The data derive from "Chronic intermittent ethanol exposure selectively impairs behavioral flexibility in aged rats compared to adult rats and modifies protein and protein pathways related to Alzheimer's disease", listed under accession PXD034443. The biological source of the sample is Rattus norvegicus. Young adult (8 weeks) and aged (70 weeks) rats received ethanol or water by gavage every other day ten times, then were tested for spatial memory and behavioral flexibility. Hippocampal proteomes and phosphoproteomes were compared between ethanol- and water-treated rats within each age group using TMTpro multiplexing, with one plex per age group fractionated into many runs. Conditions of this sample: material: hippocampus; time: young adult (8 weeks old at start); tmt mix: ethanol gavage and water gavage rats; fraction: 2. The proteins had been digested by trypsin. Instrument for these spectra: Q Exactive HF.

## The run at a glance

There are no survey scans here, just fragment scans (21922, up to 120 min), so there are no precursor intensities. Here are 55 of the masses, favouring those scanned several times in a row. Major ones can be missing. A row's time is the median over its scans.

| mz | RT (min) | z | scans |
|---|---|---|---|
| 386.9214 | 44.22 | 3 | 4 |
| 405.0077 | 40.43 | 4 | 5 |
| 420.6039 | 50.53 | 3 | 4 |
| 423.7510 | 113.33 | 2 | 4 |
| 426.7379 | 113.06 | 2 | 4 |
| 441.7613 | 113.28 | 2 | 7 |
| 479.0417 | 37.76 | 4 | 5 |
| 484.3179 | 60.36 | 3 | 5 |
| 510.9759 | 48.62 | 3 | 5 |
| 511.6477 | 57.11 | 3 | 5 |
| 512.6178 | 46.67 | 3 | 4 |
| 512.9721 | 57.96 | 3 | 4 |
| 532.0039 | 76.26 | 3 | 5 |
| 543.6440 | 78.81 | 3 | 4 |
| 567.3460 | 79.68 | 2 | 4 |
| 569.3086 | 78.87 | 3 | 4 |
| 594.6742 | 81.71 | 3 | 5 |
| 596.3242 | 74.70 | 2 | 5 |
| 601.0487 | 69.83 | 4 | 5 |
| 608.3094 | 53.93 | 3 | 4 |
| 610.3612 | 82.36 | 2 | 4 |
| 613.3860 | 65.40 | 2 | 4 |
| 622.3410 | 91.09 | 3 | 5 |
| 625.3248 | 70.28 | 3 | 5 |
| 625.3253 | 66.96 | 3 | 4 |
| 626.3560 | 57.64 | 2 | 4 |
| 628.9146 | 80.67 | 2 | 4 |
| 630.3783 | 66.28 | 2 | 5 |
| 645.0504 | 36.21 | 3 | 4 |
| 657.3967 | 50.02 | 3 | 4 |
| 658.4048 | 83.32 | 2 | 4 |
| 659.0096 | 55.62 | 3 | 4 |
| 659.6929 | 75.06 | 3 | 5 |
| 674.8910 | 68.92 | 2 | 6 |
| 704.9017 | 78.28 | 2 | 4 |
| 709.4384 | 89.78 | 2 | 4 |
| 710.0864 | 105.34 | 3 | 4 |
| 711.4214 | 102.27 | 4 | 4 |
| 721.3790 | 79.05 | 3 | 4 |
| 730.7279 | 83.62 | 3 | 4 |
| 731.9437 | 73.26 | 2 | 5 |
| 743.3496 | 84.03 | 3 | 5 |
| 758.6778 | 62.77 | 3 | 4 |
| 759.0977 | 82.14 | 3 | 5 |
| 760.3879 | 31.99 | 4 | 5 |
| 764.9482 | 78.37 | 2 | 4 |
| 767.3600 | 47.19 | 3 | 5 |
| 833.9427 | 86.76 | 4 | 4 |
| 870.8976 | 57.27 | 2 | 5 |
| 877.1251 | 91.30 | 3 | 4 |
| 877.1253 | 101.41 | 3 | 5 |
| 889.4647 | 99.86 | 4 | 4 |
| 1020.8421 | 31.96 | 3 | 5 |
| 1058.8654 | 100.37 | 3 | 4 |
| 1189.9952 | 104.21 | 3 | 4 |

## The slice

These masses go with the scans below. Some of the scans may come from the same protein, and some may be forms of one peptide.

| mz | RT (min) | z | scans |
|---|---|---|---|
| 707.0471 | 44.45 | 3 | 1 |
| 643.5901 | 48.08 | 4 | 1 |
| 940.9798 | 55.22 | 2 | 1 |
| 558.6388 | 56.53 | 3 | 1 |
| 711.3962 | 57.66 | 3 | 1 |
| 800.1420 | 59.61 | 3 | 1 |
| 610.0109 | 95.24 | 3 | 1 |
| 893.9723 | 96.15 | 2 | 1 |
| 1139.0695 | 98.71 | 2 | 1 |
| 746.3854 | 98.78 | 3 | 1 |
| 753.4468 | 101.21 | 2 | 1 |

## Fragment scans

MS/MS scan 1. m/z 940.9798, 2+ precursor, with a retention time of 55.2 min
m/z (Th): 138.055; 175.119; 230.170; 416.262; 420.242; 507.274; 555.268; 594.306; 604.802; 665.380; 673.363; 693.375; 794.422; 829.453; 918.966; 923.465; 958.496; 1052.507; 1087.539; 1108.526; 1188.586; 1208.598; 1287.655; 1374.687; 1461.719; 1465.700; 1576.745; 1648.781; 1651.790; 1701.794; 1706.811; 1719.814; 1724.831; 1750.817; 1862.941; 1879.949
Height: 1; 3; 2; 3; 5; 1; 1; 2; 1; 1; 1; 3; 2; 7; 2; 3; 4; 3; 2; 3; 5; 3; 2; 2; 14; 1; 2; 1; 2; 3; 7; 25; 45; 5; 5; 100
Peptide candidates: {"[+304.2071]-DSSVTEEGVQEAVAR": "99%"}
Protein: Malonyl-CoA-acyl carrier protein transacylase (Mcat, D3ZPF2)
Peaks accounted for: 175.119 y1 | 416.262 y4 | 673.363 y6 | 829.453 y8 | 958.496 y9 | 1087.539 y10 | 1188.586 y11 | 1287.655 y12 | 1374.687 y13 | 1461.719 y14 | 420.242 b1 | 507.274 b2 | 594.306 b3 | 693.375 b4 | 794.422 b5 | 923.465 b6 | 1052.507 b7 | 1208.598 b9 | 1465.700 b11 | 665.380 a4

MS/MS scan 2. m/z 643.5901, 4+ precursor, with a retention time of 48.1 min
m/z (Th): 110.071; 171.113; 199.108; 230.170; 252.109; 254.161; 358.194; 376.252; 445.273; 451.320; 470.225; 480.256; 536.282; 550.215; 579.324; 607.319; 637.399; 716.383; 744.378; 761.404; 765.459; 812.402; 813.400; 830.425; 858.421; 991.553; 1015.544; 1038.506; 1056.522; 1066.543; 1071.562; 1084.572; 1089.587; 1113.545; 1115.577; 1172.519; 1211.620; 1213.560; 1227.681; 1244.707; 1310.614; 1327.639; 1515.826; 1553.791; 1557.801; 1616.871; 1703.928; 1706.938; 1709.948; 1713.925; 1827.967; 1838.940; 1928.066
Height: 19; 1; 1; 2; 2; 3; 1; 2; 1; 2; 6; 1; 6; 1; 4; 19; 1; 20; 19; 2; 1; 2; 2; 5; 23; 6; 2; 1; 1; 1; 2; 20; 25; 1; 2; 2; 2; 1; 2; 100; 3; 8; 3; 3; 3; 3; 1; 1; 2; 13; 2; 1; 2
Peptide candidates: {"[+304.2071]-AC[+57.0215]AHNPTGVDPRPEQWK[+304.2071]": "99%"}
Protein: Aspartate aminotransferase, mitochondrial (Got2, P00507)
Peaks accounted for: 451.320 y1 | 637.399 y2 | 765.459 y3 | 991.553 y5 | 1244.707 y7 | 1515.826 y10 | 1616.871 y11 | 1713.925 y12 | 1827.967 y13 | 376.252 b1 | 536.282 b2 | 607.319 b3 | 744.378 b4 | 858.421 b5 | 1056.522 b7 | 1113.545 b8 | 1327.639 b10 | 1227.681 y7-NH3 | 1038.506 b7-H2O | 1310.614 b10-NH3 | 830.425 b13-H2O(2+) | 579.324 a3 | 716.383 a4 | 171.113 internal PT-CO | 199.108 internal PT | 252.109 internal HN | 254.161 internal PR | 470.225 internal PTGVD | 480.256 internal PRPE | 110.071 imm(H)

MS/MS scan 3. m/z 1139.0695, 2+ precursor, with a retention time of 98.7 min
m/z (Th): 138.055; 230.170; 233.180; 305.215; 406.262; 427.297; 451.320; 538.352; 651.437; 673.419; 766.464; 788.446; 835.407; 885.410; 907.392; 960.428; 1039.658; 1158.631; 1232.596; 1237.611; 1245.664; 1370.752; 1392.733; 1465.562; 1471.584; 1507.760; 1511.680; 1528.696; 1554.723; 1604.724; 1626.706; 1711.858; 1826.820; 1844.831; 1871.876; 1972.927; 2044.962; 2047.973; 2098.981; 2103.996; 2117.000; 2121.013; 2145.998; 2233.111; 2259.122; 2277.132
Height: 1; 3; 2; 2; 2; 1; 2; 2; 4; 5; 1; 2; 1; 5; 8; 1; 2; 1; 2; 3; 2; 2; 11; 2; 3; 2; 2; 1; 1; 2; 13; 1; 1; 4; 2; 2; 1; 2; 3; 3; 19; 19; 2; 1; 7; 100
Peptide candidates: {"[+304.2071]-TC[+57.0215]GFDFSGALEDISK[+304.2071] + a sodium ion in place of a proton (+21.982 Da) (site open)": "90%"}
Protein: Aspartate aminotransferase, mitochondrial (Got2, P00507)
Peaks accounted for: 451.320 y1 | 538.352 y2 | 651.437 y3 | 766.464 y4 | 1158.631 y8 | 1245.664 y9 | 1392.733 y10 | 1507.760 y11 | 1711.858 y13 | 1871.876 y14 | 406.262 b1 | 885.410 b5 | 1511.680 b11 | 1626.706 b12 | 1826.820 b14 | 2277.132 precursor | 305.215 intact tag

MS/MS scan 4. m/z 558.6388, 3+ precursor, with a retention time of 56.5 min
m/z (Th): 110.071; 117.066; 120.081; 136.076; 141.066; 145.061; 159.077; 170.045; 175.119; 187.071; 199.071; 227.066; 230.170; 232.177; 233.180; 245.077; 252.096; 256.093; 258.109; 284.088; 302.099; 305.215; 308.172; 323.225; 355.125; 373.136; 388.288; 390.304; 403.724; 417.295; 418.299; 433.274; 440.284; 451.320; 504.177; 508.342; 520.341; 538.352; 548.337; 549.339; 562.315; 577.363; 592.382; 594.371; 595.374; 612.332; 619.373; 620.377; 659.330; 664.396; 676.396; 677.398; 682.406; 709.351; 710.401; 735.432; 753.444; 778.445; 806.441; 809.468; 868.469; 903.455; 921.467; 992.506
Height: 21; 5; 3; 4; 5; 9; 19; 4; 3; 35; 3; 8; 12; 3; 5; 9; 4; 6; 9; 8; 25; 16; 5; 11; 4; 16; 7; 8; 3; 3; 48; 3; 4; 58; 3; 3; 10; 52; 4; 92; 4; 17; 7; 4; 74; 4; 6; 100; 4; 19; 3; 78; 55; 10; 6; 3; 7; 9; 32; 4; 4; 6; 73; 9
Peptide candidates: {"[+304.2071]-LMAGEDASGSK[+304.2071]": "99%"}
Protein: Zinc finger FYVE domain-containing protein 21 (Zfyve21, D3ZVP7)
Peaks accounted for: 451.320 y1 | 538.352 y2 | 595.374 y3 | 682.406 y4 | 753.444 y5 | 868.469 y6 | 418.299 b1 | 549.339 b2 | 620.377 b3 | 677.398 b4 | 806.441 b5 | 921.467 b6 | 992.506 b7 | 520.341 y2-H2O | 577.363 y3-H2O | 664.396 y4-H2O | 735.432 y5-H2O | 903.455 b6-H2O | 390.304 a1 | 592.382 a3 | 778.445 a5 | 117.066 internal SG-CO | 141.066 internal AS-H2O | 145.061 internal SG | 159.077 internal AS | 187.071 internal GE | 227.066 internal ED-H2O | 245.077 internal ED | 258.109 internal AGE | 284.088 internal GED-H2O | 302.099 internal GED | 373.136 internal AGED | 305.215 intact tag

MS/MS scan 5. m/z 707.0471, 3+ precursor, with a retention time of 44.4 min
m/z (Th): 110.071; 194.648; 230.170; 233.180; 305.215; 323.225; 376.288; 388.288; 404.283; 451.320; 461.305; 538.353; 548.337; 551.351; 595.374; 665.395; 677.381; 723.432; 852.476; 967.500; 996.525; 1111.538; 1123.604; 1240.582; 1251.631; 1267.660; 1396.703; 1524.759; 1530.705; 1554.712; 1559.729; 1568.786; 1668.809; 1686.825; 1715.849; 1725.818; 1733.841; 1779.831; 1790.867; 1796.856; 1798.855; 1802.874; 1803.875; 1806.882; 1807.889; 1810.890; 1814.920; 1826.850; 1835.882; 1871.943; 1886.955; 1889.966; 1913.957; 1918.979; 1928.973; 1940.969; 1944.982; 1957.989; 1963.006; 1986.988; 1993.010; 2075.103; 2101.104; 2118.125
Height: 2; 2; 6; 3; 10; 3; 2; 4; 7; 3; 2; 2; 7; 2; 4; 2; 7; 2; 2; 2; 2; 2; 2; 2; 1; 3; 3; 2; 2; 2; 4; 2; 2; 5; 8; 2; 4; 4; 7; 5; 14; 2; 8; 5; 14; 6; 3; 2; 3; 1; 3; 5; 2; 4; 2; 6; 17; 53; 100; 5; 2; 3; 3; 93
Peptide candidates: {"[+304.2071]-VFNTTERDEQGSK[+304.2071]": "90%"}
Protein: Inositol 1,4,5-trisphosphate-gated calcium channel ITPR2 (Itpr2, P29995)
Peaks accounted for: 451.320 y1 | 538.353 y2 | 595.374 y3 | 723.432 y4 | 852.476 y5 | 967.500 y6 | 1123.604 y7 | 1568.786 y11 | 1715.849 y12 | 404.283 b1 | 551.351 b2 | 665.395 b3 | 996.525 b6 | 1267.660 b8 | 1396.703 b9 | 1524.759 b10 | 1668.809 b12 | 376.288 a1 | 305.215 intact tag

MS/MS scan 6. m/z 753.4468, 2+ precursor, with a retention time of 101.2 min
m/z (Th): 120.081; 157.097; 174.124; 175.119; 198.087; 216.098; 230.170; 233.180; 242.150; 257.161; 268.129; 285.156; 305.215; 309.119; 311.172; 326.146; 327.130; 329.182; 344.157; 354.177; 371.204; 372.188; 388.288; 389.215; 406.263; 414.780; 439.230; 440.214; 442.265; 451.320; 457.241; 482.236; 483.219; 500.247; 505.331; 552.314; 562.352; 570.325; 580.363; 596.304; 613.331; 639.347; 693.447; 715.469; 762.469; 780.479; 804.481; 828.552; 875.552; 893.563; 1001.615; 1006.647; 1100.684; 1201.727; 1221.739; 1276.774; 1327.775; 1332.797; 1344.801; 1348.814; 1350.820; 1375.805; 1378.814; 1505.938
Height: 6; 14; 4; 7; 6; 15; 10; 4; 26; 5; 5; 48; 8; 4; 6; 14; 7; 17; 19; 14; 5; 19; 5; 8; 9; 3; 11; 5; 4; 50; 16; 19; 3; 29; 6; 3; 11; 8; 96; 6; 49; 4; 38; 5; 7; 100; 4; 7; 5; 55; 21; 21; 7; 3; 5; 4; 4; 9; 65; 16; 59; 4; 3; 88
Peptide candidates: {"[+304.2071]-RGVYLLTSHR": "30%"}
Protein: Retinol-binding protein 3 (Rbp3, G3V8Q4), if the peptide is right
Peaks accounted for: 175.119 y1 | 780.479 b4 | 893.563 b5 | 1006.647 b6 | 762.469 b4-H2O | 875.552 b5-H2O

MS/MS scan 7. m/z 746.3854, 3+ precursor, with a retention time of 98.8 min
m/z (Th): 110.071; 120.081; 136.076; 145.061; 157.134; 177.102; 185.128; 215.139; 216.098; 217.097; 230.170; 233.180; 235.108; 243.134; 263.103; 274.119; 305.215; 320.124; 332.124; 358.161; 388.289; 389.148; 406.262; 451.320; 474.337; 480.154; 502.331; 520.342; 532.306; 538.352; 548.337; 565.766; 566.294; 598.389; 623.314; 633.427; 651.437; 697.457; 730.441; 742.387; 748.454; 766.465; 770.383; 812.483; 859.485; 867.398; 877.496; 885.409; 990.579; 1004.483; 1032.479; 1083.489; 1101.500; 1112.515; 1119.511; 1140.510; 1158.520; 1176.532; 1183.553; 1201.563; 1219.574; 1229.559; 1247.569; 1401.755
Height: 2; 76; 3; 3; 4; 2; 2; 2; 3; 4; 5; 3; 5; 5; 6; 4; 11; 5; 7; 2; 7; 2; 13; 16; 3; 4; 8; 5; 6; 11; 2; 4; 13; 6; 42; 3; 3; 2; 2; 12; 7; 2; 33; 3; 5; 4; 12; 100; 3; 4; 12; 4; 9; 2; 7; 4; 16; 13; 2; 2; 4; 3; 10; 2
Relative to scan 3, the neutral mass is about 39.99 Da lighter. Recurring here: that scan's b1, b5, y1, y2 and y3.
Peptide candidates: {"[+304.2071]-TC[+57.0215]GFDFSGALED[-18.0106]ISK[+304.2071]": "55%", "[+304.2071]-TC[+57.0215]GFDFSGALEDIS[-18.0106]K[+304.2071]": "20%", "[+304.2071]-TC[+57.0215]GFDFSGALE[-18.0106]DISK[+304.2071]": "15%"}
The peaks do not settle the modification site.
Protein: Aspartate aminotransferase, mitochondrial (Got2, P00507)
Peaks accounted for, assuming the first: 451.320 y1 | 538.352 y2 | 651.437 y3 | 748.454 y4 | 877.496 y5 | 990.579 y6 | 406.262 b1 | 566.294 b2 | 623.314 b3 | 770.383 b4 | 885.409 b5 | 1032.479 b6 | 1119.511 b7 | 1176.532 b8 | 1247.569 b9 | 520.342 y2-H2O | 633.427 y3-H2O | 730.441 y4-H2O | 859.485 y5-H2O | 867.398 b5-H2O | 1101.500 b7-H2O | 1158.520 b8-H2O | 1229.559 b9-H2O | 742.387 a4 | 1004.483 a6 | 1219.574 a9 | 145.061 internal SG | 157.134 internal AL-CO | 185.128 internal AL | 215.139 internal LE-CO | 216.098 internal SGA | 217.097 internal FS-H2O | 235.108 internal FS | 243.134 internal LE | 263.103 internal FD | 320.124 internal GFD | 480.154 internal C[+57.0215]GFD | 120.081 imm(F) | 305.215 intact tag

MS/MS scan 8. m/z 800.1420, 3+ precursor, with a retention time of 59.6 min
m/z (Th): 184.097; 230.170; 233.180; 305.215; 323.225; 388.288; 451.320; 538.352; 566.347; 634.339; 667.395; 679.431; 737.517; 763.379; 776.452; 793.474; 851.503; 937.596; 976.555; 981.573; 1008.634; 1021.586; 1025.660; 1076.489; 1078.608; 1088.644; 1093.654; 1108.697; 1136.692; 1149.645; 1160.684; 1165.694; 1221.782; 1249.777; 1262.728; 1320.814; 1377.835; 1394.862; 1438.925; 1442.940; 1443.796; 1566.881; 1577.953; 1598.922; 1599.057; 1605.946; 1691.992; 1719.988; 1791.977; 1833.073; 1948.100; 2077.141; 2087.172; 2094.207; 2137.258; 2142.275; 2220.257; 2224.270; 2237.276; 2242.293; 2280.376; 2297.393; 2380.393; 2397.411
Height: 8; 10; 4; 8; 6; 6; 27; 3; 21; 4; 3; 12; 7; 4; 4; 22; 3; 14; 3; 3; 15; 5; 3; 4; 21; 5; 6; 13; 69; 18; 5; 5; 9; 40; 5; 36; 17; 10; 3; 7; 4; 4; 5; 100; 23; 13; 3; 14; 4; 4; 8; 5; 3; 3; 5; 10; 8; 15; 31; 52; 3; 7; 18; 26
Peptide candidates: {"[+304.2071]-K[+304.2071]AEAQIAGK[+100.0160]NLDK[+304.2071]": "90%"}
Protein: Aspartate aminotransferase, mitochondrial (Got2, P00507)
Peaks accounted for: 451.320 y1 | 566.347 y2 | 679.431 y3 | 793.474 y4 | 1021.586 y5 | 1078.608 y6 | 1149.645 y7 | 1262.728 y8 | 737.517 b1 | 937.596 b3 | 1008.634 b4 | 1136.692 b5 | 1249.777 b6 | 1320.814 b7 | 1377.835 b8 | 1605.946 b9 | 1719.988 b10 | 1833.073 b11 | 1948.100 b12 | 776.452 y4-NH3 | 1108.697 a5 | 1221.782 a6 | 1577.953 a9 | 1691.992 a10 | 305.215 intact tag

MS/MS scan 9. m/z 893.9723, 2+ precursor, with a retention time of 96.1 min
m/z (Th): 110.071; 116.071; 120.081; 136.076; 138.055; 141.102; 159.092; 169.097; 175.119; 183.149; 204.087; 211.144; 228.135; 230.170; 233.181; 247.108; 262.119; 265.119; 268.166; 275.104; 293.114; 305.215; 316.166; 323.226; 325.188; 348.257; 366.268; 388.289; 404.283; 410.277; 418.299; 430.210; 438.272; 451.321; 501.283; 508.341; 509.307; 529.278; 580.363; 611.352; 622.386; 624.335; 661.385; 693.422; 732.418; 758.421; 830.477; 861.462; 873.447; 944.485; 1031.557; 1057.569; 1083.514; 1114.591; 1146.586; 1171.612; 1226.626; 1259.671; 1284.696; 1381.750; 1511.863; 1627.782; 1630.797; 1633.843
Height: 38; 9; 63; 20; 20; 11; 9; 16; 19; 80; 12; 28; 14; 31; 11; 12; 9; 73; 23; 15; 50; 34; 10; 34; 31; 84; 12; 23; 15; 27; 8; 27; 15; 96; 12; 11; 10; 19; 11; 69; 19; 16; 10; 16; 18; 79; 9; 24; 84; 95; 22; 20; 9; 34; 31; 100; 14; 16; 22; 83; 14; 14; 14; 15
Peptide candidates: {"EYLPIGGLADFC[+57.0215]K[+304.2071]": "99%"}
Protein: Aspartate aminotransferase, mitochondrial (Got2, P00507)
Peaks accounted for: 451.321 y1 | 611.352 y2 | 758.421 y3 | 873.447 y4 | 944.485 y5 | 1057.569 y6 | 1114.591 y7 | 1171.612 y8 | 1284.696 y9 | 1381.750 y10 | 293.114 b2 | 275.104 b2-H2O | 265.119 a2 | 183.149 internal LP-CO | 211.144 internal LP | 228.135 internal IGG | 268.166 internal PIG | 325.188 internal PIGG | 438.272 internal PIGGL | 509.307 internal PIGGLA | 120.081 imm(F) | 136.076 imm(Y) | 305.215 intact tag

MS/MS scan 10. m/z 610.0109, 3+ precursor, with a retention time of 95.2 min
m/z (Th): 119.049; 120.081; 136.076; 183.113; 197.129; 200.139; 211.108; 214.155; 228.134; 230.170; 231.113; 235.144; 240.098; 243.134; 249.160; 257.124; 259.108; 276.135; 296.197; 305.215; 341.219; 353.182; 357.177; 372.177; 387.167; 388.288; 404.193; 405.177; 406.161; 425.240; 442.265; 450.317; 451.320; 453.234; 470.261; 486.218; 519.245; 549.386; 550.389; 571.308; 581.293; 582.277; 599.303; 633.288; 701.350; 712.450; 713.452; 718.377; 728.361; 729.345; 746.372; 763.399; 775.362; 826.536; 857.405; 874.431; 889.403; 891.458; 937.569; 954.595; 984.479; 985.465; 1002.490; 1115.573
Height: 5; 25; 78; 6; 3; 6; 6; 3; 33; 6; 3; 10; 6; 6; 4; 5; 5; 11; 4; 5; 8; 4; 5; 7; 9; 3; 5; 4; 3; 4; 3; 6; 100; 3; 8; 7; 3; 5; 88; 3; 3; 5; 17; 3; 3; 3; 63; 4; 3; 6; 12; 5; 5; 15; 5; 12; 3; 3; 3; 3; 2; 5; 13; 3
Peptide candidates: {"LNLEEFQQLYVK[+304.2071]": "99%"}
Protein: Visinin-like protein 1 (Vsnl1, P62762)
Peaks accounted for: 451.320 y1 | 550.389 y2 | 713.452 y3 | 826.536 y4 | 954.595 y5 | 228.134 b2 | 341.219 b3 | 470.261 b4 | 599.303 b5 | 746.372 b6 | 874.431 b7 | 1002.490 b8 | 1115.573 b9 | 937.569 y5-NH3 | 211.108 b2-NH3 | 453.234 b4-NH3 | 581.293 b5-H2O | 582.277 b5-NH3 | 728.361 b6-H2O | 729.345 b6-NH3 | 857.405 b7-NH3 | 984.479 b8-H2O | 985.465 b8-NH3 | 200.139 a2 | 442.265 a4 | 571.308 a5 | 718.377 a6 | 243.134 internal LE | 257.124 internal QQ | 276.135 internal FQ | 357.177 internal NLE | 372.177 internal LEE | 387.167 internal EFQ-H2O | 404.193 internal FQQ | 405.177 internal EFQ | 406.161 internal EEF | 486.218 internal NLEE | 519.245 internal LEEF | 120.081 imm(F) | 136.076 imm(Y) | 305.215 intact tag

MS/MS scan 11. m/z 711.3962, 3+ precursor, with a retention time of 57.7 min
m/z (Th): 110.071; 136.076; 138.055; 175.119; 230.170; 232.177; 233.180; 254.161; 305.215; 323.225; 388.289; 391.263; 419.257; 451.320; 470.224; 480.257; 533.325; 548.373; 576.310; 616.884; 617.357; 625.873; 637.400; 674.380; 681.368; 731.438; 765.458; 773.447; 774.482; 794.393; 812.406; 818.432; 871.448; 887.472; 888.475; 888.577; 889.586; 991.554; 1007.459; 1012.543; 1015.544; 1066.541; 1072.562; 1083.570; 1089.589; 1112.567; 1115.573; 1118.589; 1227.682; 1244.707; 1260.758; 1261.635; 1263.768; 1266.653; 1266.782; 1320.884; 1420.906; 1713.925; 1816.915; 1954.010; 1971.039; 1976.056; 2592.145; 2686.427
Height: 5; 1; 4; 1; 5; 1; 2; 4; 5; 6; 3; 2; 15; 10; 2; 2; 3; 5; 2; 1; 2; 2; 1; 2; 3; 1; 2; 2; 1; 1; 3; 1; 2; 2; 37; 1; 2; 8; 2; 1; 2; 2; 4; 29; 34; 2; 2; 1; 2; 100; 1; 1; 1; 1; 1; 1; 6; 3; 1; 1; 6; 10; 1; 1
Against scan 2, the neutral mass is about 439.16 Da lighter. Shared peaks include scan 2's y1, y2, y3, y5, y7 and y12. Shifted by that mass: scan 2's b5 to 419.257 (b1 here), b7 to 617.357 (b3 here), b8 to 674.380 (b4 here), b10 to 888.475 (b6 here).
Peptide candidates: {"[+304.2071]-NPTGVDPRPEQWK[+304.2071]": "99%"}
Protein: Aspartate aminotransferase, mitochondrial (Got2, P00507)
Peaks accounted for: 451.320 y1 | 637.400 y2 | 765.458 y3 | 991.554 y5 | 1244.707 y7 | 1713.925 y12 | 419.257 b1 | 617.357 b3 | 674.380 b4 | 773.447 b5 | 888.475 b6 | 1227.682 y7-NH3 | 871.448 b6-NH3 | 391.263 a1 | 254.161 internal PR | 470.224 internal PTGVD | 480.257 internal PRPE | 794.393 internal PRPEQW | 305.215 intact tag

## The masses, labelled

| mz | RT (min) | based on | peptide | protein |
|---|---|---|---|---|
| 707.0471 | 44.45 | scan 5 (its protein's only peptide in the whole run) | [+304.2071]-VFNTTERDEQGSK[+304.2071] | Itpr2 (rests on one peptide) |
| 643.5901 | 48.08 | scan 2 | [+304.2071]-AC[+57.0215]AHNPTGVDPRPEQWK[+304.2071] | Got2 |
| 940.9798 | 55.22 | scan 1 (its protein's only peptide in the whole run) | [+304.2071]-DSSVTEEGVQEAVAR | Mcat (rests on one peptide) |
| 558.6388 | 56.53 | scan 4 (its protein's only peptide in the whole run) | [+304.2071]-LMAGEDASGSK[+304.2071] | Zfyve21 (rests on one peptide) |
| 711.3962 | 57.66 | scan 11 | [+304.2071]-NPTGVDPRPEQWK[+304.2071] | Got2 |
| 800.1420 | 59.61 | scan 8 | [+304.2071]-K[+304.2071]AEAQIAGK[+100.0160]NLDK[+304.2071] | Got2 |
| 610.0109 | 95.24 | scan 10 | LNLEEFQQLYVK[+304.2071] | Vsnl1 |
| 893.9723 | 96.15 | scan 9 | EYLPIGGLADFC[+57.0215]K[+304.2071] | Got2 |
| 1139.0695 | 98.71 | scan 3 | [+304.2071]-TC[+57.0215]GFDFSGALEDISK[+304.2071] + a sodium ion in place of a proton (+21.982 Da) (site open) | Got2 |
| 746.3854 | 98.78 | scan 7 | [+304.2071]-TC[+57.0215]GFDFSGALED[-18.0106]ISK[+304.2071] (site uncertain) | Got2 |
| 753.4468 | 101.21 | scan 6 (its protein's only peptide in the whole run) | [+304.2071]-RGVYLLTSHR (only a guess) | Rbp3, if the peptide is right (rests on one peptide) |

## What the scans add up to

- Scans 2, 3, 7, 8, 9 and 11: 5 peptides of Aspartate aminotransferase, mitochondrial (Got2, P00507). These scans cover residues 82-107, 186-200 and 211-227 of its 430 residues.